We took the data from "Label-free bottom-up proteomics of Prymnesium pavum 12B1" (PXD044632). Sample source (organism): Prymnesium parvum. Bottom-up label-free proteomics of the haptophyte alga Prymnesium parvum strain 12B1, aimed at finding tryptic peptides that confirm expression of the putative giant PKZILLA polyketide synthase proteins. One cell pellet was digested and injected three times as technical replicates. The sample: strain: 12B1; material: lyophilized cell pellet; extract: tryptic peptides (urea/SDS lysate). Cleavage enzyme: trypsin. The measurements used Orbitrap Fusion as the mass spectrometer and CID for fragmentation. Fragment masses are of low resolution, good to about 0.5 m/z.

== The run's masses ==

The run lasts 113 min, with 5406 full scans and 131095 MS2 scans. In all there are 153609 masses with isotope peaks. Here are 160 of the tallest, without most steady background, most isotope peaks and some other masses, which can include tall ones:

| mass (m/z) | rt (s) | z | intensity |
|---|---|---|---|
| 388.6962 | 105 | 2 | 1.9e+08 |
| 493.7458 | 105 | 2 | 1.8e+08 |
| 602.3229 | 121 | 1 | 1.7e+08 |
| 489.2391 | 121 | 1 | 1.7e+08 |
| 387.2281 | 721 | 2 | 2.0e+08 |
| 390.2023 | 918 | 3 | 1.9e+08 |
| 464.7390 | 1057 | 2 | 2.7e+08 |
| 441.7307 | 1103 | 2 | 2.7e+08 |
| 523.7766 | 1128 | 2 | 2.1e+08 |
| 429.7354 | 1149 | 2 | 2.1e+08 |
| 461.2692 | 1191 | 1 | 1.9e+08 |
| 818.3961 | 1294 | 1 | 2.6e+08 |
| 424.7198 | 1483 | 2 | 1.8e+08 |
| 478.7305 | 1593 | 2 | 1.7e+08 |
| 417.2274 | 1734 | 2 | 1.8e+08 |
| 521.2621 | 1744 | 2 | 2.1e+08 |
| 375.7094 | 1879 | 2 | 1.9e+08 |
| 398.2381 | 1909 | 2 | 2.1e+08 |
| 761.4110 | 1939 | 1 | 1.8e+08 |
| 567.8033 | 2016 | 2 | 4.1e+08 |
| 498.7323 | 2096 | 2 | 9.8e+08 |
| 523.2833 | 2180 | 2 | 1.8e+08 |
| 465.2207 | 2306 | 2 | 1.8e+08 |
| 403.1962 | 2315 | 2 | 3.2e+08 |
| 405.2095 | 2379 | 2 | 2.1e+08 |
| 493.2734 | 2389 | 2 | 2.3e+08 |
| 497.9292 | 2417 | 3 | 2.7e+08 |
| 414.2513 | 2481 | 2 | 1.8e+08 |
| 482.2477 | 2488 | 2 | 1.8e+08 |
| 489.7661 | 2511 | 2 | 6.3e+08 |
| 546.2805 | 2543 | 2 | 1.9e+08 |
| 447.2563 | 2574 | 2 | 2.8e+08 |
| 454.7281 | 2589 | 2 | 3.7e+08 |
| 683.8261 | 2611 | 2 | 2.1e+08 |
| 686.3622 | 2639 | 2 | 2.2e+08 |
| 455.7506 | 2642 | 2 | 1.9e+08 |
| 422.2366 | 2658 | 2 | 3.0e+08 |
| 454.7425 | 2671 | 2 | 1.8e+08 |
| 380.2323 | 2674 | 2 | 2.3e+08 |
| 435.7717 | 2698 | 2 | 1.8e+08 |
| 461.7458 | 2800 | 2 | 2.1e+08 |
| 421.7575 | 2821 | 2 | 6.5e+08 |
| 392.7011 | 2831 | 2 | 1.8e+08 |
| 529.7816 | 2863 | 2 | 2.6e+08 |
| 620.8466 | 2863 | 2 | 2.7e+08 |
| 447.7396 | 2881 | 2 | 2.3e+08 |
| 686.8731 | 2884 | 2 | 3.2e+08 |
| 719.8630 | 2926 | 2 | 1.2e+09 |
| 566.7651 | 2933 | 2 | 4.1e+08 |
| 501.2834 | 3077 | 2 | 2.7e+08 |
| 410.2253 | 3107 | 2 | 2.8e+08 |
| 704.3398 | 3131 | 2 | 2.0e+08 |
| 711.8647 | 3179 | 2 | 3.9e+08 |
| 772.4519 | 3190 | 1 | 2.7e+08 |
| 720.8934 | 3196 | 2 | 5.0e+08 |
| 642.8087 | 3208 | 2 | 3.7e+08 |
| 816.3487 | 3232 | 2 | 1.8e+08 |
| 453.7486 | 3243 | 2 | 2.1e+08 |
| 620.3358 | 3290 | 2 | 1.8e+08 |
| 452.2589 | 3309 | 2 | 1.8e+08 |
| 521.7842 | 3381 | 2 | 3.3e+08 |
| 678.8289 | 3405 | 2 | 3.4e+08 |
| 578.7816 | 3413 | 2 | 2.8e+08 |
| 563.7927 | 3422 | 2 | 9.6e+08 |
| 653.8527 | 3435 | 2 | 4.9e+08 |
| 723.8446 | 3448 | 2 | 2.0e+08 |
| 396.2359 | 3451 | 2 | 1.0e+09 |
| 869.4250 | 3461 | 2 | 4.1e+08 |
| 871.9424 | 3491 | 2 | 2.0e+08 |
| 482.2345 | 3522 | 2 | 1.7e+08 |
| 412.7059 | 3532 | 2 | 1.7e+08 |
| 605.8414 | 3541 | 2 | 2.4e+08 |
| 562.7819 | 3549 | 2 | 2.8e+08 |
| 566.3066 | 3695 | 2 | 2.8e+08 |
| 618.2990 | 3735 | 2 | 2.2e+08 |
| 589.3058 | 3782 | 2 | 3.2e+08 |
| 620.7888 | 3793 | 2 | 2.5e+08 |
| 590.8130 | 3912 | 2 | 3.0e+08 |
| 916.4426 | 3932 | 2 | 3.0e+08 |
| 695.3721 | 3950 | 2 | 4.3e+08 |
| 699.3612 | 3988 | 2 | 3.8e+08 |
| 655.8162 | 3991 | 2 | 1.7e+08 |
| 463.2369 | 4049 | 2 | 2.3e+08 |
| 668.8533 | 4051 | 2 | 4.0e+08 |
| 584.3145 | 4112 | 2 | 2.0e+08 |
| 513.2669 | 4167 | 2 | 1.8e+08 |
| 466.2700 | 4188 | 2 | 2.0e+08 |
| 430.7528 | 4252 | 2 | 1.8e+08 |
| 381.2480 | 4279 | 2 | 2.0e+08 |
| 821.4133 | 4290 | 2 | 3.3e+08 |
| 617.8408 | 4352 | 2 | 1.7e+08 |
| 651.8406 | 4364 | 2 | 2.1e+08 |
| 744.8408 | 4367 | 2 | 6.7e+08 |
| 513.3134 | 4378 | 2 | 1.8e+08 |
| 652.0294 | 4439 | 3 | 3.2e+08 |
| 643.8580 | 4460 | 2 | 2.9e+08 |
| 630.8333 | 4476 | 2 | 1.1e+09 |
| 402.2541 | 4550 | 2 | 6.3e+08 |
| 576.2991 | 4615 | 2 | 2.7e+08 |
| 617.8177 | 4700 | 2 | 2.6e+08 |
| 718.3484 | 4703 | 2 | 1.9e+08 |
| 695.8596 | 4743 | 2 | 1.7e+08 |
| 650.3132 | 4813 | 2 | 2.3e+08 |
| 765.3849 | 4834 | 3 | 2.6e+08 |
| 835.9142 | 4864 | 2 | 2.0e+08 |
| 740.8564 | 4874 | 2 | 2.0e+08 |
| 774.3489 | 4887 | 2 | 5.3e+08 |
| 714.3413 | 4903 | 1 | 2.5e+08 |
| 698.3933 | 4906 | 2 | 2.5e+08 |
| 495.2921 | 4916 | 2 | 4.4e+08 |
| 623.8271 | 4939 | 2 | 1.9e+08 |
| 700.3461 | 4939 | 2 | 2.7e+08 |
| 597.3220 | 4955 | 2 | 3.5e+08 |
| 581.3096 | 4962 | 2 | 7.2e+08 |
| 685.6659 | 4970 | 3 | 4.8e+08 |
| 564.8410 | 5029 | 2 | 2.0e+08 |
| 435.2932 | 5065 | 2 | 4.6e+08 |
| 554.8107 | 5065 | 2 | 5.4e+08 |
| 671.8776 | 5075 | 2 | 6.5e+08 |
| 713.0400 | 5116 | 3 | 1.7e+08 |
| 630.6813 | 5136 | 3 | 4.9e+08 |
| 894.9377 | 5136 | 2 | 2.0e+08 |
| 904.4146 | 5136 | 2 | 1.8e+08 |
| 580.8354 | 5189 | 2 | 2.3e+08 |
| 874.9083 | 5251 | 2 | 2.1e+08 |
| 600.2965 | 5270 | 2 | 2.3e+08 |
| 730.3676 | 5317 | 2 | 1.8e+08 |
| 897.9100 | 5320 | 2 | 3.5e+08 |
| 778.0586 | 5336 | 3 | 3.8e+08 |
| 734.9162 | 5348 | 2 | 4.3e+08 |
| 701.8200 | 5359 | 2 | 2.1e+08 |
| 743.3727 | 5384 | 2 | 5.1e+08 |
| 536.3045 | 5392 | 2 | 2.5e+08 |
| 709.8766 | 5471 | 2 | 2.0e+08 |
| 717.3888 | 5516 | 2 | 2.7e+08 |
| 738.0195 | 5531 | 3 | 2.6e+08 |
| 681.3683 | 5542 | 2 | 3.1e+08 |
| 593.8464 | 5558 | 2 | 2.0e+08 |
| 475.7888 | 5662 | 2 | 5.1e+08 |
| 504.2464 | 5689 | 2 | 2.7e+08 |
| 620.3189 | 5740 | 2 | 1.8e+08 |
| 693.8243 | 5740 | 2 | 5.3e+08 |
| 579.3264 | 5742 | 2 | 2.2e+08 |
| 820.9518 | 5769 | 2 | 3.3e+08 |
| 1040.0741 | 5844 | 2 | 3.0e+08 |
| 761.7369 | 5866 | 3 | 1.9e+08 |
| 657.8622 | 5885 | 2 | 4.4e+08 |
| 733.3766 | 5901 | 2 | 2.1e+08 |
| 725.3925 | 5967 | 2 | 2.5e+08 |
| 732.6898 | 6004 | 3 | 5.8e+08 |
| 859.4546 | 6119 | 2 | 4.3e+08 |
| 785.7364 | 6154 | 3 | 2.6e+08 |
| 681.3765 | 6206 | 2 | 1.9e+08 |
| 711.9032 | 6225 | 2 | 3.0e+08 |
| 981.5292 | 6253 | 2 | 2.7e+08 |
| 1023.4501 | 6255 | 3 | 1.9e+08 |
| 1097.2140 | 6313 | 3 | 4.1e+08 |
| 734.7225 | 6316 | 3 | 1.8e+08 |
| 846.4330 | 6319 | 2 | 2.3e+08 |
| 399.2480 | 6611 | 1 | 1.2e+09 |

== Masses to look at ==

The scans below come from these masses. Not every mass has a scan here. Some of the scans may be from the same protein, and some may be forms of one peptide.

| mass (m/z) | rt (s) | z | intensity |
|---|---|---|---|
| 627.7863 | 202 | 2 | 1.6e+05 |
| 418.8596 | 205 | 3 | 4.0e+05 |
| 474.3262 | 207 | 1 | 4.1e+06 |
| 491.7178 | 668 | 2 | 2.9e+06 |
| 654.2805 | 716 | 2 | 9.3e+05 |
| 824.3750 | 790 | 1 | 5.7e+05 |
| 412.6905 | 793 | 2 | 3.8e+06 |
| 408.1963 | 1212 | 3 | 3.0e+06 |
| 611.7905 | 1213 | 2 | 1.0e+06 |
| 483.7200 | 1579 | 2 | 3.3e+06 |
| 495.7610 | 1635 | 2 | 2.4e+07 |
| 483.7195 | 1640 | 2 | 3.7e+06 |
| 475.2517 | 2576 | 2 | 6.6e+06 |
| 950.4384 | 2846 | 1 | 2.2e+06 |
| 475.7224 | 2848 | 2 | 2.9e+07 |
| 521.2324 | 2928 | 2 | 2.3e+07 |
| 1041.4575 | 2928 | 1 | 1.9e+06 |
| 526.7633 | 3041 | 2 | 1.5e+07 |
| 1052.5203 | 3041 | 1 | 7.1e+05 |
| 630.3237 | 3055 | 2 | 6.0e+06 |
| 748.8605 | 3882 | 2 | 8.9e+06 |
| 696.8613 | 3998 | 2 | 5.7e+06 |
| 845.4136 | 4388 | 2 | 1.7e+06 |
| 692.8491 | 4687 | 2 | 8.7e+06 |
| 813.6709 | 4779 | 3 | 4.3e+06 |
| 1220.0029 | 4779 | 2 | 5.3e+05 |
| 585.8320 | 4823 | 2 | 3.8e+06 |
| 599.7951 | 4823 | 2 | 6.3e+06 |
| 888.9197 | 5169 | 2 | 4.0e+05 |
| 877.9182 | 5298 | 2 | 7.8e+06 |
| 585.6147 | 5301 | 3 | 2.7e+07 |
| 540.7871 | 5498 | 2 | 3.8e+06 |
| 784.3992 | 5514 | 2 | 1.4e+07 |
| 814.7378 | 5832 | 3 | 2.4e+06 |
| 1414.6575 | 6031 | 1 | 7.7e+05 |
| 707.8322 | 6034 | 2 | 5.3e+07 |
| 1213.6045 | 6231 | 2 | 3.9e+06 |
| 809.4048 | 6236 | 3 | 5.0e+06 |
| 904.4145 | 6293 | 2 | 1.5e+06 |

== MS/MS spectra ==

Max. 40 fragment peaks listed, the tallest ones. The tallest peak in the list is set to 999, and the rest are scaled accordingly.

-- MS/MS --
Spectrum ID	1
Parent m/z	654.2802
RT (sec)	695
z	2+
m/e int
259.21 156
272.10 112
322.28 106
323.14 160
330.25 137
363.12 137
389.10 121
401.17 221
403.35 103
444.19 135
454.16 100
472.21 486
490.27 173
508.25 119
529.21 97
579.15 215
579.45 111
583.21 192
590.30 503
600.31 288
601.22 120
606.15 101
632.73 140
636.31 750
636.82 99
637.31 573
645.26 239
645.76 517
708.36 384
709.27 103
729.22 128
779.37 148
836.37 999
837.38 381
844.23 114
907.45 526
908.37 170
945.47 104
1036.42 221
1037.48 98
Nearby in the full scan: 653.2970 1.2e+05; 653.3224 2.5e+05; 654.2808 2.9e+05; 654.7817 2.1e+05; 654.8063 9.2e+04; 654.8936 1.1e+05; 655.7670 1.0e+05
Rank 1: AAEEAGAEDTSEK, probability 0.99
Protein: Nop domain-containing protein (AB1Y20_007732, A0AB34IZR4)
Matched peaks: y8 at 836.37 | y9 at 907.45 | prec-H2O++ at 645.76 | b5 at 472.21 | y6 at 708.36 | y8 M+1 at 837.38 | b7 at 600.31 | b4 at 401.17 | y10 at 1036.42 | y5 at 579.15 | y11++ or b7-NH3 at 583.21 | y9 M+1 at 908.37 | y2-NH3 at 259.21 | y7 at 779.37 | y3 at 363.12 | a5 at 444.19 | b8 at 729.22 | b7 M+1 at 601.22 | b9 at 844.23 | b3 at 272.10 | b10 at 945.47 | y6 M+1 at 709.27 | b5-H2O at 454.16 | y10 M+1 at 1037.48 | b6 at 529.21

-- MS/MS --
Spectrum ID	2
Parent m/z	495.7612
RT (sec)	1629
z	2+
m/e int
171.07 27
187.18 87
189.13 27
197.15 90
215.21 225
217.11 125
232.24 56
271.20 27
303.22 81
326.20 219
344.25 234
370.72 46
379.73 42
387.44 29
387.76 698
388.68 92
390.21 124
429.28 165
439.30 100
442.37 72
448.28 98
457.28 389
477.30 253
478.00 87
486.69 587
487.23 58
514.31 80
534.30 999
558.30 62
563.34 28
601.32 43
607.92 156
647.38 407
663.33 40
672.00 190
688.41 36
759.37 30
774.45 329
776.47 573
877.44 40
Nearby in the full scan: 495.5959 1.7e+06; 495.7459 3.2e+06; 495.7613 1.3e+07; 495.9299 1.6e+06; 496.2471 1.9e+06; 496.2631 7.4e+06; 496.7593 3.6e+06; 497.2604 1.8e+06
Rank 1: LTEVATSNR, probability 0.75; none of these, probability 0.25
Protein: Cilia- and flagella-associated protein 157 (AB1Y20_011686, A0AB34IKP2), if the peptide is right
Matched peaks: prec-H2O++ at 486.69 | y7 at 776.47 | y6 at 647.38 | y4 at 477.30 | b3 at 344.25 | b2 at 215.21 | b3-H2O at 326.20 | y8++ at 439.30 | b2-H2O at 197.15 | a2 at 187.18 | b5 at 514.31 | y7-H2O++ at 379.73 | y8 at 877.44 | y7-NH3 at 759.37 | y2-H2O at 271.20

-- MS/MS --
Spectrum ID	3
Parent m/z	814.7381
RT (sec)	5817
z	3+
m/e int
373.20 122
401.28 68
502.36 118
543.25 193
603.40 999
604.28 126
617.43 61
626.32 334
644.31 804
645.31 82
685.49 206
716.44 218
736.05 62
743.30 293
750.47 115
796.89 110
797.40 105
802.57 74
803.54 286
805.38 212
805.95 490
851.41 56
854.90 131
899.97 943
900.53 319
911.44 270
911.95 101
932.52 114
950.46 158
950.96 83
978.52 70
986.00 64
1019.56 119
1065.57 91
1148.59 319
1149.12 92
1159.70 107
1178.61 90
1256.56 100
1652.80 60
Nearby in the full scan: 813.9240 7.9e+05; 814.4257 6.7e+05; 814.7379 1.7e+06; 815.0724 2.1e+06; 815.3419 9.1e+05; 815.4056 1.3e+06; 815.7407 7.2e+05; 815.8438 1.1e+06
Rank 1: EEAAAATPPPPVEYSESLPM(ox)LVK, probability 0.95
Protein: Uncharacterized protein (AB1Y20_002454, A0AB34JB50)
Matched peaks: y5 at 603.40 | y16++ at 899.97 | b7 at 644.31 | b7-H2O at 626.32 | b22++ at 1148.59 | y7 at 803.54 | b18-H2O++ at 911.44 | y6 at 716.44 | b6 at 543.25 | y17++ at 950.46 | b17-H2O++ at 854.90 | y5 M+1 at 604.28 | a4 at 373.20 | y9 at 1019.56 | y8 at 932.52 | b7 M+1 at 645.31 | b4 at 401.28 | y18++ at 986.00 | y15++ at 851.41

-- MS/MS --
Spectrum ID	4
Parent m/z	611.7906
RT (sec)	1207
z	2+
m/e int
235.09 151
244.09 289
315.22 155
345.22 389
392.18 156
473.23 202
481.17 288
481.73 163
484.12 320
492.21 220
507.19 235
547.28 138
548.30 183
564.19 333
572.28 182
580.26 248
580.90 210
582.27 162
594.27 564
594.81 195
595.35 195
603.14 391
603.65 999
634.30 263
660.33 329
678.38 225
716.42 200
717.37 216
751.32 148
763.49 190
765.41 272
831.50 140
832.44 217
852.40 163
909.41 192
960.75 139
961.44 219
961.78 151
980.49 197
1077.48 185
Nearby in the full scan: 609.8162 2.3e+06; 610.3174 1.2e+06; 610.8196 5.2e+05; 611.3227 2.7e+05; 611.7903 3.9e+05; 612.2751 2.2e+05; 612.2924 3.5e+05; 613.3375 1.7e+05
Rank 1: MMEDGSVKPTK, probability 0.99
Protein: Endoplasmic reticulum resident protein 29 (AB1Y20_015816, A0AB34JZJ9)
Matched peaks: prec-NH3++ at 603.65 | prec-H2O++ at 603.14 | y3 at 345.22 | b5 at 564.19 | b4 at 507.19 | y4 at 473.23 | y7 at 716.42 | y5 at 572.28 | b3 at 392.18 | a2 at 235.09 | y8 at 831.50

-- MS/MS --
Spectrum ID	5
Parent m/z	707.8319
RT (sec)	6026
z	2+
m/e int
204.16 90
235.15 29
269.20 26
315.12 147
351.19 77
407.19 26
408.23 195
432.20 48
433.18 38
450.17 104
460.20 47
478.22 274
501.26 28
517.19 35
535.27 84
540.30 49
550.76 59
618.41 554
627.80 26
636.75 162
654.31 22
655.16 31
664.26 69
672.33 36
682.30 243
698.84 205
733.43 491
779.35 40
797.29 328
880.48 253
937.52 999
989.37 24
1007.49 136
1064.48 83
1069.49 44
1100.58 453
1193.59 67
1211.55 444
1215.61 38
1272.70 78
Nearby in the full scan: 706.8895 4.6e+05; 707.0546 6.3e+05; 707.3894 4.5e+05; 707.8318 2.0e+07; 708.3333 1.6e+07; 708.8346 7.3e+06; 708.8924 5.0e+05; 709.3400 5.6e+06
Rank 1: AAGDYGFDPLGFGK, probability 0.99
Protein: Uncharacterized protein (AB1Y20_002454, A0AB34JB50)
Matched peaks: y9 at 937.52 | y6 at 618.41 | y7 at 733.43 | y10 at 1100.58 | b12 at 1211.55 | b8 at 797.29 | b5 at 478.22 | y8 at 880.48 | b7 at 682.30 | prec-H2O++ at 698.84 | y4 at 408.23 | y12++ at 636.75 | b4 at 315.12 | b10 at 1007.49 | a5 at 450.17 | y2 at 204.16 | b6 at 535.27 | b11 at 1064.48 | y12 at 1272.70 | y3 at 351.19 | b7-H2O at 664.26 | b12-H2O at 1193.59 | y10++ at 550.76 | b5-H2O at 460.20 | b8-H2O at 779.35 | y11 at 1215.61 | y13++ at 672.33 | b6-H2O at 517.19 | y12-H2O++ at 627.80 | b10-H2O at 989.37 | a7 at 654.31

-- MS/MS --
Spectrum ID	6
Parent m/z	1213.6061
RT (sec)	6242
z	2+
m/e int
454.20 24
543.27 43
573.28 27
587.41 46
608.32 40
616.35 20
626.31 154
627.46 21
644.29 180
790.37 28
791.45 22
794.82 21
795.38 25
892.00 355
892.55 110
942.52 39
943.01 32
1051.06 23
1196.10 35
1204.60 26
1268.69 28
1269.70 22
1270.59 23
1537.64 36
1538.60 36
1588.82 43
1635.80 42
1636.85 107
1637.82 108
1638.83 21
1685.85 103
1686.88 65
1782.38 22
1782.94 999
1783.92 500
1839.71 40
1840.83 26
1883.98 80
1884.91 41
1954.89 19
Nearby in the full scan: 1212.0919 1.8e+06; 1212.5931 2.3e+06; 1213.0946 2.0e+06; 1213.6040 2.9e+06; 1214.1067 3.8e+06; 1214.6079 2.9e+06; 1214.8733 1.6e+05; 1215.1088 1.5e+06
Relative to scan 3, the neutral mass is about 15.99 Da lighter. Recurring here: scan 3's b6 and b7. Shifted by that mass, divided by the ion's charge: scan 3's y5 to 587.41, y16++ to 892.00, y17++ to 942.52.
Rank 1: EEAAAATPPPPVEYSESLPMLVK, probability 0.90
Protein: Uncharacterized protein (AB1Y20_002454, A0AB34JB50)
Matched peaks: y16 at 1782.94 | y16 M+1 at 1783.92 | y16++ at 892.00 | b7 at 644.29 | b7-H2O at 626.31 | y15 at 1685.85 | y17 at 1883.98 | y15 M+1 at 1686.88 | y5 at 587.41 | b6 at 543.27 | y14 at 1588.82 | y17 M+1 at 1884.91 | b18 at 1839.71 | y17++ at 942.52 | prec-H2O++ at 1204.60 | b18 M+1 at 1840.83 | y14++ at 795.38 | b5-H2O at 454.20 | b7-H2O M+1 at 627.46 | a7 at 616.35 | y18 at 1954.89

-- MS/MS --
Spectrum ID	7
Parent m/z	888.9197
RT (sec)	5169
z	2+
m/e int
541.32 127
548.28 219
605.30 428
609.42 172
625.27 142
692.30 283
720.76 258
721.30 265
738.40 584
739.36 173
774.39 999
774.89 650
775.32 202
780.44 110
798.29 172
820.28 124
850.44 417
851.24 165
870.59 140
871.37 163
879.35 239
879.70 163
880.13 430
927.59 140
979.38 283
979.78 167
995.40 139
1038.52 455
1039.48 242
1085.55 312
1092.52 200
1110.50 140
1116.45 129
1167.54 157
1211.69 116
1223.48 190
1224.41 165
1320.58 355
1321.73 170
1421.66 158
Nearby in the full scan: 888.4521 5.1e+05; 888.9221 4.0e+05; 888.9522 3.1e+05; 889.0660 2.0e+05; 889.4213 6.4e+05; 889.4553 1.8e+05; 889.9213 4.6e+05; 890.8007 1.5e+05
Rank 1: NQIESLIEGTSGPEM(ox)R, probability 0.90
Protein: Nop domain-containing protein (AB1Y20_007732, A0AB34IZR4)
Matched peaks: prec-H2O++ at 880.13 | y5 at 605.30 | y8 at 850.44 | b10 at 1085.55 | y6 at 692.30 | y9 at 979.38 | y4 at 548.28 | y10 at 1092.52 | y13 at 1421.66 | b8 at 927.59 | b12-H2O at 1211.69 | b7-H2O at 780.44

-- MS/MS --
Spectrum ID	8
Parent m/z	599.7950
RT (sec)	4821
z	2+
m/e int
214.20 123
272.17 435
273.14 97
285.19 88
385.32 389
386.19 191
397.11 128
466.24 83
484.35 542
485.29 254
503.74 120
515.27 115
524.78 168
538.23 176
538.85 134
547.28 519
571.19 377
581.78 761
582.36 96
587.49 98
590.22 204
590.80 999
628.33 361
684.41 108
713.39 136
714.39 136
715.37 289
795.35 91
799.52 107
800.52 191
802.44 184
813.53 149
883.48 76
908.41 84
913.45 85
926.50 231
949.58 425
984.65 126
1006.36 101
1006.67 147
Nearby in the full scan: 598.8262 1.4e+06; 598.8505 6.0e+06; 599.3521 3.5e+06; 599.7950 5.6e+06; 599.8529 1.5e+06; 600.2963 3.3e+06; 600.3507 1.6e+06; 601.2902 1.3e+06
Rank 1: RLNMLSSFGSS, probability 0.99
Protein: Endoplasmic reticulum resident protein 29 (AB1Y20_015816, A0AB34JZJ9)
Matched peaks: prec-H2O++ at 590.80 | y5 at 484.35 | b10++ at 547.28 | b8 at 949.58 | y6 at 571.19 | b5 at 628.33 | b6 at 715.37 | b7 at 802.44 | b9 at 1006.67 | y4 at 397.11 | b4 at 515.27 | y7 at 684.41

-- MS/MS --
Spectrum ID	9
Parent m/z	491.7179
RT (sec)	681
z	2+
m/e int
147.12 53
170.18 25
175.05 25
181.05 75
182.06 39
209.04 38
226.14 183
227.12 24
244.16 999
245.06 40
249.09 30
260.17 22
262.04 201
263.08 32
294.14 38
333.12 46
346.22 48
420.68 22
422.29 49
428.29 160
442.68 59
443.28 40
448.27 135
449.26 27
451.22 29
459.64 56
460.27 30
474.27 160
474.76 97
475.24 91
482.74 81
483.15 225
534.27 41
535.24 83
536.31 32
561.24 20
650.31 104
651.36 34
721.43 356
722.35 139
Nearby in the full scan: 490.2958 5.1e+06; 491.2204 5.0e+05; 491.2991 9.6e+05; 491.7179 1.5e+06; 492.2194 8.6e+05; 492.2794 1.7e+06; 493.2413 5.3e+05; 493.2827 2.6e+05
Rank 1: NM(ox)ADLQM(ox)K, probability 0.99
Protein: Uncharacterized protein (AB1Y20_002454, A0AB34JB50)
Matched peaks: b2-H2O at 244.16 | y6 at 721.43 | b2 at 262.04 | y6 M+1 at 722.35 | b4 at 448.27 | y5 at 650.31 | y4 at 535.24 | prec-H2O++ at 482.74 | y1 at 147.12 | y3 at 422.29 | b3 at 333.12 | y2 at 294.14 | y5 M+1 at 651.36 | y4 M+1 at 536.31 | b4 M+1 at 449.26 | b5 at 561.24

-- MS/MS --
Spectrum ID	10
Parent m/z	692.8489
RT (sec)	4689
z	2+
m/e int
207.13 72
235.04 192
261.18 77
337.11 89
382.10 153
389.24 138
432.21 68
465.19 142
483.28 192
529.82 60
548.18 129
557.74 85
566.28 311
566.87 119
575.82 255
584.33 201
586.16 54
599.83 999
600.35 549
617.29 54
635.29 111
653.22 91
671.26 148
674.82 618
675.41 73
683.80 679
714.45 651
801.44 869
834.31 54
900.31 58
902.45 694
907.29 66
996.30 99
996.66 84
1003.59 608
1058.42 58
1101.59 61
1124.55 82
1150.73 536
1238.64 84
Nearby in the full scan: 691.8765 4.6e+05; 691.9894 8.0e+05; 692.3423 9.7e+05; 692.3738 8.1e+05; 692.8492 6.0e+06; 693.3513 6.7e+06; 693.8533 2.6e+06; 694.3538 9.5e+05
Rank 1: YAFTTSPEVLEK, probability 0.99
Protein: protein disulfide-isomerase (AB1Y20_018776, A0AB34JT38)
Matched peaks: y7 at 801.44 | y8 at 902.45 | prec-H2O++ at 683.80 | y6 at 714.45 | y9 at 1003.59 | y5-NH3 at 600.35 | y10 at 1150.73 | b5-H2O at 566.28 | y10++ at 575.82 | b5 at 584.33 | b2 at 235.04 | b4 at 483.28 | b3 at 382.10 | b6 at 671.26 | b4-H2O at 465.19 | y3 at 389.24 | y10-H2O++ at 566.87 | b9 at 996.30 | b6-H2O at 653.22 | b11 at 1238.64 | a2 at 207.13 | y5 at 617.29

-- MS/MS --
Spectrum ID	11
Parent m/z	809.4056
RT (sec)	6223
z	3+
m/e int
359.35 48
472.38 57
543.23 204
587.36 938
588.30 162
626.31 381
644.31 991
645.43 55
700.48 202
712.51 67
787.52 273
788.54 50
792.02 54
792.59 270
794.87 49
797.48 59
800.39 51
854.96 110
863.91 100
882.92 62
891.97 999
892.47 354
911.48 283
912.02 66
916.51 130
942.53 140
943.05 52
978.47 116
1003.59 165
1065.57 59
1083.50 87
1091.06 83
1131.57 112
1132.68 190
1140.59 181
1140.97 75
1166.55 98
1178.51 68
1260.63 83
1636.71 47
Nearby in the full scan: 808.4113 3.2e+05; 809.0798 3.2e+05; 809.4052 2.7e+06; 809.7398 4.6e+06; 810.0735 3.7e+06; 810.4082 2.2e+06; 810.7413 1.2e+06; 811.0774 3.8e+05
The same neutral mass as scan 6, in a different charge state and at about the same time. Recurring here: that scan's b6, b7, y5, y16++ and y17++.
Rank 1: EEAAAATPPPPVEYSESLPMLVK, probability 0.99
Protein: Uncharacterized protein (AB1Y20_002454, A0AB34JB50)
Matched peaks: y16++ at 891.97 | b7 at 644.31 | y5 at 587.36 | b7-H2O at 626.31 | b18-H2O++ at 911.48 | y7 at 787.52 | b6 at 543.23 | y6 at 700.48 | y9 at 1003.59 | y5 M+1 at 588.30 | y17++ at 942.53 | y8 at 916.51 | y18++ at 978.47 | b12 at 1131.57 | b17-H2O++ at 854.96 | b17++ at 863.91 | y10 at 1166.55 | b21++ at 1091.06 | b13 at 1260.63 | b14++ at 712.51 | y16-H2O++ at 882.92 | b7 M+1 at 645.43 | y7 M+1 at 788.54 | y14++ at 794.87 | y3 at 359.35

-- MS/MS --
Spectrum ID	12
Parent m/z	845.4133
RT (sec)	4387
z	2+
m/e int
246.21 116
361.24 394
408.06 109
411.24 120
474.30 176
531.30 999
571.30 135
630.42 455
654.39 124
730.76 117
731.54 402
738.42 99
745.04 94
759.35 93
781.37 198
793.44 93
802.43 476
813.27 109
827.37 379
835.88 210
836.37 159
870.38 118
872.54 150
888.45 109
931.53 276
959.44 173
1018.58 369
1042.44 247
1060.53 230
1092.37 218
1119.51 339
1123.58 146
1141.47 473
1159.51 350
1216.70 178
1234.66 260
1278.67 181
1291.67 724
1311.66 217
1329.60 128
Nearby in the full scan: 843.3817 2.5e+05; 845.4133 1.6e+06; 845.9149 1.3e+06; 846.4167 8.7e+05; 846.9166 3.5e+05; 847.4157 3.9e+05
Rank 1: VDALGDTSEATVGIDAR, probability 0.99
Protein: Nop domain-containing protein (AB1Y20_007732, A0AB34IZR4)
Matched peaks: y5 at 531.30 | y13 at 1291.67 | y8 at 802.43 | y6 at 630.42 | y7 at 731.54 | y3 at 361.24 | y10 at 1018.58 | b12 at 1159.51 | y11 at 1119.51 | y9 at 931.53 | y12 at 1234.66 | b11-H2O at 1042.44 | b11 at 1060.53 | b14-H2O at 1311.66 | b13 at 1216.70 | y4 at 474.30 | b10 at 959.44 | prec-H2O++ at 836.37 | b6 at 571.30 | b14 at 1329.60 | b7-H2O at 654.39 | b9-H2O at 870.38 | y2 at 246.21 | b9 at 888.45 | y15++ at 738.42 | b8 at 759.35

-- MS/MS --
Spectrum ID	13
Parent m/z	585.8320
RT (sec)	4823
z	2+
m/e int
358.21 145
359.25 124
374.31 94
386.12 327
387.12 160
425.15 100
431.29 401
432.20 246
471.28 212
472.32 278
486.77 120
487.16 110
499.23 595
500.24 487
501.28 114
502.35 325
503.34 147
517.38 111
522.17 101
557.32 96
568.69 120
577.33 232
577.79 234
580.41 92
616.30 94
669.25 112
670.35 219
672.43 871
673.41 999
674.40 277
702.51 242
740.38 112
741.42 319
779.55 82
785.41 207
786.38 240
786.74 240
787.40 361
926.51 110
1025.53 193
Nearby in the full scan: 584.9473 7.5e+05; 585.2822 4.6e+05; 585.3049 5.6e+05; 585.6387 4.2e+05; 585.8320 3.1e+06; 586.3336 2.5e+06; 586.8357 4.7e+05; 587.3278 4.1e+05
Rank 1: AGAWIGLAGQVK, probability 0.99
Protein: Endoplasmic reticulum resident protein 29 (AB1Y20_015816, A0AB34JZJ9)
Matched peaks: y7 at 672.43 | b5 at 499.23 | y4 at 431.29 | b4 at 386.12 | y5 at 502.35 | a5 at 471.28 | y8 at 785.41 | y10-NH3 at 1025.53 | y5 M+1 at 503.34 | a4 at 358.21 | b7 at 669.25 | b8 at 740.38 | y3 at 374.31

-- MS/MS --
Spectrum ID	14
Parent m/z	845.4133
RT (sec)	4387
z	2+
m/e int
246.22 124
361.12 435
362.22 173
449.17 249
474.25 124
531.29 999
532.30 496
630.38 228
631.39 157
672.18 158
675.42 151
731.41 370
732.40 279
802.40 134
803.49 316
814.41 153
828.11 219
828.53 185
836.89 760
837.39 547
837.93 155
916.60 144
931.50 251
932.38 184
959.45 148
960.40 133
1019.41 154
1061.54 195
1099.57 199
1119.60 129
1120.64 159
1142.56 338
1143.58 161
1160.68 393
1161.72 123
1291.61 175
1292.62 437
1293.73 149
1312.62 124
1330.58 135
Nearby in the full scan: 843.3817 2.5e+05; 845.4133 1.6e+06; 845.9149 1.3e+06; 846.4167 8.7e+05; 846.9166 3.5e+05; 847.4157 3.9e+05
The same precursor as scan 12 and at about the same time. The peaks in common include that scan's y4, y5, y6, y7, y8, y9, y11 and y13.
Rank 1: VDALGDTSEATVGIDAR, probability 0.99
Protein: Nop domain-containing protein (AB1Y20_007732, A0AB34IZR4)
Matched peaks: y5 at 531.29 | prec-H2O++ at 836.89 | prec-NH3++ at 837.39 | y3 at 361.12 | y7 at 731.41 | y9 at 931.50 | y6 at 630.38 | y9 M+1 at 932.38 | y13 at 1291.61 | b7 at 672.18 | b10 at 959.45 | y8 at 802.40 | y11 at 1119.60 | y2 at 246.22 | y4 at 474.25

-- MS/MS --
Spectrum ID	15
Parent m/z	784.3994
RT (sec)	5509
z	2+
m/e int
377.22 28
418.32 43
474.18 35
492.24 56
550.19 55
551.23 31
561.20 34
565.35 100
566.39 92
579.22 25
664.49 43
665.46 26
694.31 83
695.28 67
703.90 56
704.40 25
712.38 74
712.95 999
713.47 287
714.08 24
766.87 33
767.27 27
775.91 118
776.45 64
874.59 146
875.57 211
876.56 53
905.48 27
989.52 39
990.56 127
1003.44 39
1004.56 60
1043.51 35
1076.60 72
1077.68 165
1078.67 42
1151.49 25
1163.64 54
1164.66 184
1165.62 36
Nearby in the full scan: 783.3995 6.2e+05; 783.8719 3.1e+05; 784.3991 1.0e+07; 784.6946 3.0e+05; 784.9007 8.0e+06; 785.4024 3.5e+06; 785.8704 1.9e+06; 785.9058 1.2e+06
Rank 1: GSPYSSDPIVFTGLK, probability 0.99
Protein: Endoplasmic reticulum resident protein 29 (AB1Y20_015816, A0AB34JZJ9)
Matched peaks: y8 at 874.59 | y5 at 565.35 | b7 at 694.31 | y13++ at 712.38 | y10 at 1076.60 | b5 at 492.24 | y11 at 1163.64 | y4 at 418.32 | y6 at 664.49 | y9 at 989.52 | b10 at 1003.44 | b5-H2O at 474.18 | b6-H2O at 561.20 | a4 at 377.22 | b6 at 579.22

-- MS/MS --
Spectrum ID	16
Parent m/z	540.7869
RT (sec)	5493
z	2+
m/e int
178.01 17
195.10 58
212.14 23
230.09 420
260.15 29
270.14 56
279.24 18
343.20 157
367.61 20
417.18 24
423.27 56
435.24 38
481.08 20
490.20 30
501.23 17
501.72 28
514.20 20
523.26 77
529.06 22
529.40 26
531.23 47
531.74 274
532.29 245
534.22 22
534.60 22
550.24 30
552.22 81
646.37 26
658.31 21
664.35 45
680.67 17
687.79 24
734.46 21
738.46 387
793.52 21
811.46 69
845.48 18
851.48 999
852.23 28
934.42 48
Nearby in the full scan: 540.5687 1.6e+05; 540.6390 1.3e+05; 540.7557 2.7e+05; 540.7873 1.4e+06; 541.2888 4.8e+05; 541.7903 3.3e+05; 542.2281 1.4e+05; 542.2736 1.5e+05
Rank 1: TQLWEYLK, probability 0.99
Protein: Nop domain-containing protein (AB1Y20_007732, A0AB34IZR4)
Matched peaks: y6 at 851.48 | b2 at 230.09 | y5 at 738.46 | prec-H2O++ at 531.74 | b3 at 343.20 | y4 at 552.22 | y3 at 423.27 | b7 at 934.42 | y7++ at 490.20 | y2 at 260.15 | b4 at 529.40 | b2-H2O at 212.14 | y4-H2O at 534.22 | b5 at 658.31

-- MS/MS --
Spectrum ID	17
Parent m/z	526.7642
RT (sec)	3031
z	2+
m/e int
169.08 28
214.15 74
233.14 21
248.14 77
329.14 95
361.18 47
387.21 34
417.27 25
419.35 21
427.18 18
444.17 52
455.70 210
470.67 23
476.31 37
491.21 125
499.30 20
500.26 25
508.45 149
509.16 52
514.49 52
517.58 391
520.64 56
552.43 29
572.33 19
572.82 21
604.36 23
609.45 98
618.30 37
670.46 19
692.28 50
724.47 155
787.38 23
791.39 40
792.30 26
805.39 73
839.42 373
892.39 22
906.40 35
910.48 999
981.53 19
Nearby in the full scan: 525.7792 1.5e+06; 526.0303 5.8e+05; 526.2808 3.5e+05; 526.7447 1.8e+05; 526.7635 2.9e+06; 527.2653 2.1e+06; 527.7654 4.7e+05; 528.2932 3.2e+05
Rank 1: AAADDTFLTK, probability 0.99
Protein: Endoplasmic reticulum resident protein 29 (AB1Y20_015816, A0AB34JZJ9)
Matched peaks: y8 at 910.48 | prec-H2O++ at 517.58 | y7 at 839.42 | y8++ at 455.70 | y6 at 724.47 | y4 at 508.45 | y9++ or y4-NH3 at 491.21 | y5 at 609.45 | b4 at 329.14 | y2 at 248.14 | b3 at 214.15 | b8 at 805.39 | b5 at 444.17 | b7 at 692.28 | y3 at 361.18 | b9 at 906.40 | b8-H2O at 787.38 | y8-H2O at 892.39 | y9 at 981.53

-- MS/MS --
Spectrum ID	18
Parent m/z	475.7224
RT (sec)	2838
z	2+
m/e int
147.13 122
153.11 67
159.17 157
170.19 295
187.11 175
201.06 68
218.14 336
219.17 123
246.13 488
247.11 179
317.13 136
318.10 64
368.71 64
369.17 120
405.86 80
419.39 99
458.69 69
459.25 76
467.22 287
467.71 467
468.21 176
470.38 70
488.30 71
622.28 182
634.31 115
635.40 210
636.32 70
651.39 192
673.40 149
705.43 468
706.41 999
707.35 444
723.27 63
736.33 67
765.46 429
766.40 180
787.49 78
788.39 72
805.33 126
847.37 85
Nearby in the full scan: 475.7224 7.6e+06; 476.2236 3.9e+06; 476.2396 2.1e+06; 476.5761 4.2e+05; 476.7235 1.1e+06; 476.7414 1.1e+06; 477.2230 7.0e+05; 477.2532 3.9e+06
Rank 1: NMADLQMK, probability 0.98
Protein: Uncharacterized protein (AB1Y20_002454, A0AB34JB50)
Matched peaks: b2 at 246.13 | y6 at 705.43 | prec-NH3++ at 467.71 | a2 at 218.14 | b6 at 673.40 | b3 at 317.13 | y1 at 147.13 | y5 at 634.31

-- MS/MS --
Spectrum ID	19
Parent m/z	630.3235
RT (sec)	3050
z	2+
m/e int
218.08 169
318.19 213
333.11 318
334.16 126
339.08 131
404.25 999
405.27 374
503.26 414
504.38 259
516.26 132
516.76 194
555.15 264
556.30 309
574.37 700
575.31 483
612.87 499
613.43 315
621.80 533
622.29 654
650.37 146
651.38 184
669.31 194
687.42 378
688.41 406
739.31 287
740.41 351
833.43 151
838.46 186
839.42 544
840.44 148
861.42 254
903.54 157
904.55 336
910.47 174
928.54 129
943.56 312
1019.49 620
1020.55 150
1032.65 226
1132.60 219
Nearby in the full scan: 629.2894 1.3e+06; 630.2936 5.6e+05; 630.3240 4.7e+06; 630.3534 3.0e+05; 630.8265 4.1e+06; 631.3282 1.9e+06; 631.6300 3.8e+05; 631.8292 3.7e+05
Rank 1: EVQDTLAVADAK, probability 0.99
Protein: Nop domain-containing protein (AB1Y20_007732, A0AB34IZR4)
Matched peaks: y4 at 404.25 | y6 at 574.37 | prec-NH3++ at 622.29 | b8-NH3 at 839.42 | prec-H2O++ at 621.80 | y5 at 503.26 | y7 at 687.42 | y4 M+1 at 405.27 | y3 at 333.11 | b5-NH3 or y6-H2O at 556.30 | b7-H2O at 739.31 | b5-H2O at 555.15 | y10++ at 516.76 | b6-NH3 at 669.31 | b8-H2O at 838.46 | b9-NH3 at 910.47 | y2 at 218.08 | y9 at 903.54 | b8-NH3 M+1 at 840.44 | b3-H2O at 339.08

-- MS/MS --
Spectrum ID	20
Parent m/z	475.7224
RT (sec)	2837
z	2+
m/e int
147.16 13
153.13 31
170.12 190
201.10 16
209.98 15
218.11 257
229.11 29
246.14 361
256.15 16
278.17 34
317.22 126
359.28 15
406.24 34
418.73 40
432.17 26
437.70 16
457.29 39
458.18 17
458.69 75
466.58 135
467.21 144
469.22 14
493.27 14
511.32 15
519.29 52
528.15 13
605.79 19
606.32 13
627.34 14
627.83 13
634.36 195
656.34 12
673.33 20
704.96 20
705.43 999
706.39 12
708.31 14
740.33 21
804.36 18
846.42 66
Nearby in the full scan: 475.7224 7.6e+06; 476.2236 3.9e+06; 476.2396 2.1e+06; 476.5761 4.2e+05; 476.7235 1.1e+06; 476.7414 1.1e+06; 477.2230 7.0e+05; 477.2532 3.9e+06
The same precursor as scan 18 and at about the same time. Shared peaks include scan 18's b2, b3, b6, y1, y5 and y6.
Rank 1: NMADLQMK, probability 0.99
Protein: Uncharacterized protein (AB1Y20_002454, A0AB34JB50)
Matched peaks: y6 at 705.43 | b2 at 246.14 | a2 at 218.11 | y5 at 634.36 | prec-H2O++ at 466.58 | b3 at 317.22 | y4 at 519.29 | y7++ at 418.73 | y3 at 406.24 | y2 at 278.17 | b2-NH3 at 229.11 | b4 at 432.17 | b6 at 673.33 | b7 at 804.36 | y1 at 147.16 | y6 M+1 at 706.39

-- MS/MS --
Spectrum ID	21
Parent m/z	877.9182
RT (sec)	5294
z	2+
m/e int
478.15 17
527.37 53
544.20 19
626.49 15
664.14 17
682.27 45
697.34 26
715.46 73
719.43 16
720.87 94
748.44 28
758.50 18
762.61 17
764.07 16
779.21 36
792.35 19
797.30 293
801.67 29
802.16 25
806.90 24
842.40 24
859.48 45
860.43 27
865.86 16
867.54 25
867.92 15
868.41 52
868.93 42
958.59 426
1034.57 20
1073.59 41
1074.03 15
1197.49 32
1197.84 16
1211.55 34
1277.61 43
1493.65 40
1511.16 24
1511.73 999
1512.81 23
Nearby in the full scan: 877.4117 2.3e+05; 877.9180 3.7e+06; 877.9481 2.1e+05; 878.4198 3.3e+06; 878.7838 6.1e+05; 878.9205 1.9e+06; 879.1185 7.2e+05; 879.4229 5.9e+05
Against scan 5, this peptide measures about 340.17 Da heavier. The peaks in common include that scan's b7, b8 and b12. Moved by the same mass, divided by the ion's charge: scan 5's y4 to 748.44 (y7 here), y6 to 958.59 (y9 here), y7 to 1073.59 (y10 here), y9 to 1277.61 (y12 here), y10++ to 720.87 (y13++ here).
Rank 1: AAGDYGFDPLGFGKDPK, probability 0.99
Protein: Uncharacterized protein (AB1Y20_002454, A0AB34JB50)
Matched peaks: b15 at 1511.73 | y9 at 958.59 | b8 at 797.30 | y13++ at 720.87 | y5-NH3 at 527.37 | b7 at 682.27 | y12 at 1277.61 | prec-H2O++ at 868.93 | y10 at 1073.59 | b15-H2O at 1493.65 | b8-H2O at 779.21 | b12 at 1211.55 | y7 at 748.44 | y15++ at 806.90 | y16++ at 842.40 | b15 M+1 at 1512.81

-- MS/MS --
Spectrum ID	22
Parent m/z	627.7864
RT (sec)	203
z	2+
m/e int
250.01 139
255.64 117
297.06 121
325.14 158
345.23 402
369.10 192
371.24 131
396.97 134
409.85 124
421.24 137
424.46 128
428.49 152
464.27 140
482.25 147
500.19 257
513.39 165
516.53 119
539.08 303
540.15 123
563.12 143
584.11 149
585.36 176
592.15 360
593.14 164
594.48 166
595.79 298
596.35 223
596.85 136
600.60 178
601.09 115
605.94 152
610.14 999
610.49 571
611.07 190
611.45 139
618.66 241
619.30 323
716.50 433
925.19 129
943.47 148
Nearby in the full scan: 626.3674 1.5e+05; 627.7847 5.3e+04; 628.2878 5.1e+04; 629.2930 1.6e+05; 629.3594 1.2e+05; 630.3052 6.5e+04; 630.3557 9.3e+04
Compared with scan 4, this peptide measures about 31.99 Da heavier. Recurring here: that scan's y3 and y7. Shifted by that mass: scan 4's b4 to 539.08, b5 to 596.35.
Rank 1: M(ox)M(ox)EDGSVKPTK, probability 0.85; none of these, probability 0.15
Protein: Endoplasmic reticulum resident protein 29 (AB1Y20_015816, A0AB34JZJ9)
Matched peaks: y7 at 716.50 | y3 at 345.23 | b4 at 539.08 | prec-H2O++ at 618.66 | b5 at 596.35 | y9-NH3 at 943.47 | b4 M+1 at 540.15

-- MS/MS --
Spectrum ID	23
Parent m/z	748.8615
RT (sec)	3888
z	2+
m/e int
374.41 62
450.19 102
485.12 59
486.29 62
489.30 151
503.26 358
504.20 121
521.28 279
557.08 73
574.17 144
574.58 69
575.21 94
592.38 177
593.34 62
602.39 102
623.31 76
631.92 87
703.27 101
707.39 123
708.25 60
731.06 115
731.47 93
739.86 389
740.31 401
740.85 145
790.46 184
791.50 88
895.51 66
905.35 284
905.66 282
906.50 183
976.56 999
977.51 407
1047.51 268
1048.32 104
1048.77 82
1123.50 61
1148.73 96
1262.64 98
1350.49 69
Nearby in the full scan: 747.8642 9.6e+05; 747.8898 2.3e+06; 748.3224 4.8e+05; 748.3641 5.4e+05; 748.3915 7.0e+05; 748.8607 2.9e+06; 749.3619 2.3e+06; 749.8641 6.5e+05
Rank 1: SFNTAADSTIDGAVK, probability 0.99
Protein: Nop domain-containing protein (AB1Y20_007732, A0AB34IZR4)
Matched peaks: y10 at 976.56 | y10 M+1 at 977.51 | prec-H2O++ at 740.31 | b5-H2O at 503.26 | y9 at 905.35 | b5 at 521.28 | y11 at 1047.51 | y8 at 790.46 | b6 at 592.38 | y5 at 489.30 | b6-H2O at 574.17 | b7 at 707.39 | y11 M+1 at 1048.32 | b4 at 450.19 | y6 at 602.39 | y7 at 703.27 | y13 at 1262.64 | y12 at 1148.73 | y8 M+1 at 791.50 | y13++ at 631.92 | b14 at 1350.49 | b9 at 895.51 | b6 M+1 at 593.34 | y4 at 374.41 | b11 at 1123.50 | b7 M+1 at 708.25

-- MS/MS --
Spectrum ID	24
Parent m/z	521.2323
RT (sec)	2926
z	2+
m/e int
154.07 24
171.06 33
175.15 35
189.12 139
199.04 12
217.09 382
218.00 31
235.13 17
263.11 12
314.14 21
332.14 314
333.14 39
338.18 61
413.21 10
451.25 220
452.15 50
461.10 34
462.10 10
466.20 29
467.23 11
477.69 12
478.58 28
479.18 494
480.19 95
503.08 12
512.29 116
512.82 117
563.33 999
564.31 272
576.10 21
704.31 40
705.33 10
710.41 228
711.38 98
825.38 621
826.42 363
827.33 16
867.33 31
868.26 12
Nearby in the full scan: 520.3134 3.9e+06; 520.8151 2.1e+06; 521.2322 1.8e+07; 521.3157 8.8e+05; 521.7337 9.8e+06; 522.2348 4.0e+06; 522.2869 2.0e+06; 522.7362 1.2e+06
Rank 1: SEDFPQYR, probability 0.99
Protein: Endoplasmic reticulum resident protein 29 (AB1Y20_015816, A0AB34JZJ9)
Matched peaks: y4 at 563.33 | y6 at 825.38 | b4 at 479.18 | b2 at 217.09 | y6 M+1 at 826.42 | b3 at 332.14 | y4 M+1 at 564.31 | y5 at 710.41 | a4 at 451.25 | a2 at 189.12 | prec-H2O++ at 512.29 | y5 M+1 at 711.38 | b4 M+1 at 480.19 | y2 at 338.18 | b6 at 704.31 | y1 at 175.15 | b4-H2O at 461.10 | b7 at 867.33 | y3 at 466.20 | b5 at 576.10 | b3-H2O at 314.14 | b7 M+1 at 868.26 | b2-H2O at 199.04 | y3 M+1 at 467.23 | b6 M+1 at 705.33 | b4-H2O M+1 at 462.10

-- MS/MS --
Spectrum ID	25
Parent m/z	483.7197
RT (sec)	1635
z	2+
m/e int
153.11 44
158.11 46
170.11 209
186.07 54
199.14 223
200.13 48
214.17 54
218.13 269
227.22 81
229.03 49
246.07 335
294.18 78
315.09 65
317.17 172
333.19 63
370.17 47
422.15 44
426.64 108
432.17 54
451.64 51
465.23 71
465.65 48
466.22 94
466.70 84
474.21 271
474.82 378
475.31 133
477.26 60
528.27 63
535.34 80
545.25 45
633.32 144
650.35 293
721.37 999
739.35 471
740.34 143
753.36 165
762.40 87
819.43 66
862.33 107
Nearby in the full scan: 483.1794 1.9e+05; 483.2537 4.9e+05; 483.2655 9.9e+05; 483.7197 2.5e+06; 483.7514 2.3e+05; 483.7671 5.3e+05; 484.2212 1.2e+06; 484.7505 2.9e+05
Against scan 9, this peptide measures about 16.00 Da lighter. Recurring here: that scan's y2, y3, y4, y5 and y6. Shifted by that mass: that scan's b2 to 246.07, b3 to 317.17, b4 to 432.17, b5 to 545.25.
Rank 1: NMADLQM(ox)K, probability 0.99
Protein: Uncharacterized protein (AB1Y20_002454, A0AB34JB50)
Matched peaks: y6 at 721.37 | prec-H2O++ at 474.82 | b2 at 246.07 | y5 at 650.35 | a2 at 218.13 | b3 at 317.17 | y5-NH3 at 633.32 | y7++ at 426.64 | y4 at 535.34 | y2 at 294.18 | b5-NH3 at 528.27 | b4 at 432.17 | b2-NH3 at 229.03 | b5 at 545.25 | y3 at 422.15

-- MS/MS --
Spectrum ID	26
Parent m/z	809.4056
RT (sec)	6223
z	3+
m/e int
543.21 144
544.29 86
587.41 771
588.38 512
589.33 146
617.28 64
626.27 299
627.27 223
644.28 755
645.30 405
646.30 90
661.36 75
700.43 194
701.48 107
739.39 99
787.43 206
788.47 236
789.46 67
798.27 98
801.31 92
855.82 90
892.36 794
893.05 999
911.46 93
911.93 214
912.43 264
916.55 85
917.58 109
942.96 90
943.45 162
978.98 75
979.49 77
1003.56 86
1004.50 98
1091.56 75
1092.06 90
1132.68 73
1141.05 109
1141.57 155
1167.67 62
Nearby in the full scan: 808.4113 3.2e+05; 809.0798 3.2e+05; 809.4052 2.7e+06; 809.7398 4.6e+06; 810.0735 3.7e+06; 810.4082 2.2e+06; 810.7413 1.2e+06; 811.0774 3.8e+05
Same precursor as scan 11 and at about the same time. Recurring here: that scan's b7, y5, y6, y7, y8, y9, y16++ and y17++.
Rank 1: EEAAAATPPPPVEYSESLPMLVK, probability 0.90
Protein: Uncharacterized protein (AB1Y20_002454, A0AB34JB50)
Matched peaks: y16++ at 892.36 | y5 at 587.41 | b7 at 644.28 | b7 M+1 at 645.30 | b7-H2O at 626.27 | y7 at 787.43 | y6 at 700.43 | b6 at 543.21 | y6 M+1 at 701.48 | y19-H2O++ or a11 at 1004.50 | b18-H2O++ at 911.46 | y17++ at 942.96 | y9 at 1003.56 | y8 at 916.55

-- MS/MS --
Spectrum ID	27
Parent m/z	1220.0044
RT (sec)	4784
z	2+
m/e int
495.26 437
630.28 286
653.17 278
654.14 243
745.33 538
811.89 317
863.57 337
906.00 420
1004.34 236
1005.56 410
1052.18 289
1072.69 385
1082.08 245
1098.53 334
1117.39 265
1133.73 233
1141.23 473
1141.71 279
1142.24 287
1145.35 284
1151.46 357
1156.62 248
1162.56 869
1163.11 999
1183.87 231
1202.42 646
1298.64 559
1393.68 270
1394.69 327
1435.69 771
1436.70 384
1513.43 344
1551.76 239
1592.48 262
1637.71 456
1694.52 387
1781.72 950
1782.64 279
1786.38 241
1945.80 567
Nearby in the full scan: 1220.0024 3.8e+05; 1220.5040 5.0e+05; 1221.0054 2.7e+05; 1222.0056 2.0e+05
Rank 1: DGANHYSGSDFFSQSGESAGFSGK, probability 0.99
Protein: protein disulfide-isomerase (AB1Y20_018776, A0AB34JT38)
Matched peaks: y18 at 1781.72 | y23++ at 1162.56 | y14 at 1435.69 | b12 at 1298.64 | b7 at 745.33 | y16 at 1637.71 | y5 at 495.26 | y14 M+1 at 1436.70 | b11 at 1151.46 | y21++ at 1098.53 | a6 at 630.28 | y12 at 1141.71 | y18 M+1 at 1782.64 | y7 at 653.17 | b10 at 1004.34

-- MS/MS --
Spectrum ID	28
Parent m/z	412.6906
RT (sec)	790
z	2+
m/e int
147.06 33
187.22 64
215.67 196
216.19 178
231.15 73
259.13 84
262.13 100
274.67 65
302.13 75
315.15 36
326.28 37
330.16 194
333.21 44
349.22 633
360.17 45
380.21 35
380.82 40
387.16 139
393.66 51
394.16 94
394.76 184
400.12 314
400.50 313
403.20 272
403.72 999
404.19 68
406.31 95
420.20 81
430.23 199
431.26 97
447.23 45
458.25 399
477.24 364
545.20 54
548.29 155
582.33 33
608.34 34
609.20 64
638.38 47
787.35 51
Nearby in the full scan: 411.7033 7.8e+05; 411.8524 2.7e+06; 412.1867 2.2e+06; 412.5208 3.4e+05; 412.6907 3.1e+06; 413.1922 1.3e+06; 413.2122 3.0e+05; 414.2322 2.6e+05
Rank 1: EFAGASDK, probability 0.99
Protein: Endoplasmic reticulum resident protein 29 (AB1Y20_015816, A0AB34JZJ9)
Matched peaks: prec-H2O++ at 403.72 | y3 at 349.22 | b5-H2O at 458.25 | y5 at 477.24 | y4-NH3 at 403.20 | b3-H2O at 330.16 | y6 at 548.29 | b4-H2O at 387.16 | y2 at 262.13 | b2-H2O at 259.13 | y4 at 420.20 | y6++ at 274.67 | b6-H2O at 545.20 | y1 at 147.06

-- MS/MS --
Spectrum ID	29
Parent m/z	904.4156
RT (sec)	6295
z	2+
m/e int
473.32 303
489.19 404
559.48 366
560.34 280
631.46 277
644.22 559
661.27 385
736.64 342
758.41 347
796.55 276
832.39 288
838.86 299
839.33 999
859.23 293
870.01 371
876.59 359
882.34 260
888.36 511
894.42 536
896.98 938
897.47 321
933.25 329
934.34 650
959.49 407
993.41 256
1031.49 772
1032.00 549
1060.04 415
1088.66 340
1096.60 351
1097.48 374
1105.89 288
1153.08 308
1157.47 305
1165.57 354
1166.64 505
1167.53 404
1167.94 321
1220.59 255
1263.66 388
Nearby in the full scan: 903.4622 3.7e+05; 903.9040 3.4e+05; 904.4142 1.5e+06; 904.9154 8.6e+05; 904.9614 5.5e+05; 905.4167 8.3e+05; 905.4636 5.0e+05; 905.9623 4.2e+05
Rank 1: no reliable match

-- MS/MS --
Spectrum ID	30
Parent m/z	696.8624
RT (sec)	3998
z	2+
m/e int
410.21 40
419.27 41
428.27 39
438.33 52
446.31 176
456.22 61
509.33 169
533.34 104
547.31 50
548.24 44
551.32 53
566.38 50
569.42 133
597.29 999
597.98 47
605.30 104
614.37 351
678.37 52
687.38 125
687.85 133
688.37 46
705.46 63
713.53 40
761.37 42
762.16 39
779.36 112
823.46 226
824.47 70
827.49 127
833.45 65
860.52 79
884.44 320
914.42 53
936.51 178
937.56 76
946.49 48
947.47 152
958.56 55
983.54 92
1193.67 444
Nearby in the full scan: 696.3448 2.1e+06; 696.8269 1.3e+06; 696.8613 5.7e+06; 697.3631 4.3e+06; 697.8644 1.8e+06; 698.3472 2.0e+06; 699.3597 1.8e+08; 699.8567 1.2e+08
Rank 1: AQPLVGMYSPTTK, probability 0.95
Protein: protein disulfide-isomerase (AB1Y20_018776, A0AB34JT38)
Matched peaks: y11++ at 597.29 | y11 at 1193.67 | y8 at 884.44 | y4 at 446.31 | b5 at 509.33 | b9 at 947.47 | prec-H2O++ at 687.85 | y7 at 827.49 | y5 at 533.34 | y9 at 983.54 | b8 at 860.52 | y6-H2O at 678.37 | b6 at 566.38 | b4 at 410.21 | y4-H2O at 428.27

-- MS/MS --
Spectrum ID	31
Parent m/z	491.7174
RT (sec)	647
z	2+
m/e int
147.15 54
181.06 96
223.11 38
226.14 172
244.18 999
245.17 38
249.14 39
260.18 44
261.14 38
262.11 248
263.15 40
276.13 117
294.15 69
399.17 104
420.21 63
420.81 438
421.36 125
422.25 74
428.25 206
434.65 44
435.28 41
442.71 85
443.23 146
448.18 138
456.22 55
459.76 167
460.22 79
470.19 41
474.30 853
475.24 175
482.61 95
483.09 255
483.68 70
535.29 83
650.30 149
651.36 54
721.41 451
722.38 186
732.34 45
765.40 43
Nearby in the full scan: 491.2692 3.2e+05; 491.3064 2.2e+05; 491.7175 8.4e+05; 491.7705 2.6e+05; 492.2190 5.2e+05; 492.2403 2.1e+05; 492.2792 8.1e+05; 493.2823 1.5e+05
Same precursor as scan 9. Recurring here: scan 9's b2, b4, y1, y2, y3, y4, y5 and y6.
Rank 1: NM(ox)ADLQM(ox)K, probability 0.99
Protein: Uncharacterized protein (AB1Y20_002454, A0AB34JB50)
Matched peaks: b2-H2O at 244.18 | y6 at 721.41 | b2 at 262.11 | y6 M+1 at 722.38 | y5 at 650.30 | b4 at 448.18 | y2-H2O at 276.13 | prec-H2O++ at 482.61 | y4 at 535.29 | y3 at 422.25 | y2 at 294.15 | a4 at 420.21 | y1 at 147.15 | y5 M+1 at 651.36 | y7++ at 434.65

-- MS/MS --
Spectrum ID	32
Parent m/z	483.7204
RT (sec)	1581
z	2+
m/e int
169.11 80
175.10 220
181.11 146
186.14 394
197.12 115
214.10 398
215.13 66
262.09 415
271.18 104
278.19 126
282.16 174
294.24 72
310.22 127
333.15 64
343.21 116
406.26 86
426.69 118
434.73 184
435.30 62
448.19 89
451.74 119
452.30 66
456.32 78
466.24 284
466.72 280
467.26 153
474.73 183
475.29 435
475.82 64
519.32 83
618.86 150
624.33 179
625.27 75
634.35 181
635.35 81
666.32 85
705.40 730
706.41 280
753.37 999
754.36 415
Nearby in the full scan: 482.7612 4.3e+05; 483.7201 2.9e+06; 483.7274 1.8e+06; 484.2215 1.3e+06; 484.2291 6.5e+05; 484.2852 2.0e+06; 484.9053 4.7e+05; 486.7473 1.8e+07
Relative to scan 31, the neutral mass is about 15.99 Da lighter. Recurring here: that scan's b2 and b4. Moved by the same mass: scan 31's y2 to 278.19, y3 to 406.26, y4 to 519.32, y5 to 634.35, y6 to 705.40.
Rank 1: NM(ox)ADLQMK, probability 0.99
Protein: Uncharacterized protein (AB1Y20_002454, A0AB34JB50)
Matched peaks: y6 at 705.40 | b2 at 262.09 | y6 M+1 at 706.41 | prec-H2O++ at 474.73 | y5 at 634.35 | y2 at 278.19 | y7++ at 426.69 | b4 at 448.19 | y3 at 406.26 | y4 at 519.32 | y5 M+1 at 635.35 | b3 at 333.15

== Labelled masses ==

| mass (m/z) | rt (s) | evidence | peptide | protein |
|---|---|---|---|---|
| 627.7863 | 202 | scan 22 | M(ox)M(ox)EDGSVKPTK | Endoplasmic reticulum resident protein 29 (A0AB34JZJ9) |
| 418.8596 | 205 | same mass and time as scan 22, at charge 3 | M(ox)M(ox)EDGSVKPTK | Endoplasmic reticulum resident protein 29 (A0AB34JZJ9) |
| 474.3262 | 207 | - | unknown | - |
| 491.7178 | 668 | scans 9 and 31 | NM(ox)ADLQM(ox)K | Uncharacterized protein (A0AB34JB50) |
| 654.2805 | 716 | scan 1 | AAEEAGAEDTSEK | Nop domain-containing protein (A0AB34IZR4) |
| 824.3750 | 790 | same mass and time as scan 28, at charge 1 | EFAGASDK | Endoplasmic reticulum resident protein 29 (A0AB34JZJ9) |
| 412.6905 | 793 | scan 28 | EFAGASDK | Endoplasmic reticulum resident protein 29 (A0AB34JZJ9) |
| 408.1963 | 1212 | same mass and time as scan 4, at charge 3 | MMEDGSVKPTK | Endoplasmic reticulum resident protein 29 (A0AB34JZJ9) |
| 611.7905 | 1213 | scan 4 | MMEDGSVKPTK | Endoplasmic reticulum resident protein 29 (A0AB34JZJ9) |
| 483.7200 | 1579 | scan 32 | NM(ox)ADLQMK | Uncharacterized protein (A0AB34JB50) |
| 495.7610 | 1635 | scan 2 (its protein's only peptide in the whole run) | LTEVATSNR (uncertain) | Cilia- and flagella-associated protein 157 (A0AB34IKP2), if the peptide is right (rests on one peptide) |
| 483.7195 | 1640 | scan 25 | NMADLQM(ox)K | Uncharacterized protein (A0AB34JB50) |
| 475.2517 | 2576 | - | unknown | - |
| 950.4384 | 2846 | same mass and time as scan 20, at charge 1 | NMADLQMK | Uncharacterized protein (A0AB34JB50) |
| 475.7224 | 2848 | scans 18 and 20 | NMADLQMK | Uncharacterized protein (A0AB34JB50) |
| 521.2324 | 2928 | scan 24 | SEDFPQYR | Endoplasmic reticulum resident protein 29 (A0AB34JZJ9) |
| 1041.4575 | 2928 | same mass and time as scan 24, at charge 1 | SEDFPQYR | Endoplasmic reticulum resident protein 29 (A0AB34JZJ9) |
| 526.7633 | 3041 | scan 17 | AAADDTFLTK | Endoplasmic reticulum resident protein 29 (A0AB34JZJ9) |
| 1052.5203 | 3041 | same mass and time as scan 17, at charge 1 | AAADDTFLTK | Endoplasmic reticulum resident protein 29 (A0AB34JZJ9) |
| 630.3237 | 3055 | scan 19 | EVQDTLAVADAK | Nop domain-containing protein (A0AB34IZR4) |
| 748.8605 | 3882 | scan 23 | SFNTAADSTIDGAVK | Nop domain-containing protein (A0AB34IZR4) |
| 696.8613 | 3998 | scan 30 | AQPLVGMYSPTTK | protein disulfide-isomerase (A0AB34JT38) |
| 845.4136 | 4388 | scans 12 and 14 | VDALGDTSEATVGIDAR | Nop domain-containing protein (A0AB34IZR4) |
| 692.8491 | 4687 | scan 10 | YAFTTSPEVLEK | protein disulfide-isomerase (A0AB34JT38) |
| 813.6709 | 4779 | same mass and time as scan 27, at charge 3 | DGANHYSGSDFFSQSGESAGFSGK | protein disulfide-isomerase (A0AB34JT38) |
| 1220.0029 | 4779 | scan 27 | DGANHYSGSDFFSQSGESAGFSGK | protein disulfide-isomerase (A0AB34JT38) |
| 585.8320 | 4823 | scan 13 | AGAWIGLAGQVK | Endoplasmic reticulum resident protein 29 (A0AB34JZJ9) |
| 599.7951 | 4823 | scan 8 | RLNMLSSFGSS | Endoplasmic reticulum resident protein 29 (A0AB34JZJ9) |
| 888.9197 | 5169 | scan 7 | NQIESLIEGTSGPEM(ox)R | Nop domain-containing protein (A0AB34IZR4) |
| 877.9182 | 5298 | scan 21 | AAGDYGFDPLGFGKDPK | Uncharacterized protein (A0AB34JB50) |
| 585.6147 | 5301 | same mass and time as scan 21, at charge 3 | AAGDYGFDPLGFGKDPK | Uncharacterized protein (A0AB34JB50) |
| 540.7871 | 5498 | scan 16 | TQLWEYLK | Nop domain-containing protein (A0AB34IZR4) |
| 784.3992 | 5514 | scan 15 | GSPYSSDPIVFTGLK | Endoplasmic reticulum resident protein 29 (A0AB34JZJ9) |
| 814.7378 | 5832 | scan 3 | EEAAAATPPPPVEYSESLPM(ox)LVK | Uncharacterized protein (A0AB34JB50) |
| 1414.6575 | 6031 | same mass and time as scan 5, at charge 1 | AAGDYGFDPLGFGK | Uncharacterized protein (A0AB34JB50) |
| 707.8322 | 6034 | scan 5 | AAGDYGFDPLGFGK | Uncharacterized protein (A0AB34JB50) |
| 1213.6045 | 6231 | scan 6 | EEAAAATPPPPVEYSESLPMLVK | Uncharacterized protein (A0AB34JB50) |
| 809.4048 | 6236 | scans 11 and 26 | EEAAAATPPPPVEYSESLPMLVK | Uncharacterized protein (A0AB34JB50) |
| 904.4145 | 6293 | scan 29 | unknown | - |

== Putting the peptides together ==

- Scans 1, 7, 12, 14, 16, 19 and 23: 6 peptides of Nop domain-containing protein (AB1Y20_007732, A0AB34IZR4). These scans cover residues 84-95, 123-138, 271-278, 374-390, 431-445 and 508-520 of its 529 residues.
- Scans 3, 5, 6, 9, 11, 18, 20, 21, 25, 26, 31 and 32: 4 peptides of Uncharacterized protein (AB1Y20_002454, A0AB34JB50). These scans cover residues 37-59 and 160-184 of its 214 residues.
- Scans 4, 8, 13, 15, 17, 22, 24 and 28: 7 peptides of Endoplasmic reticulum resident protein 29 (AB1Y20_015816, A0AB34JZJ9). These scans cover residues 103-110, 115-129, 142-153, 161-168, 200-209, 217-227 and 234-244 of its 244 residues.
- Scans 10, 27 and 30: 3 peptides of protein disulfide-isomerase (AB1Y20_018776, A0AB34JT38). These scans cover residues 135-146, 193-205 and 280-303 of its 348 residues.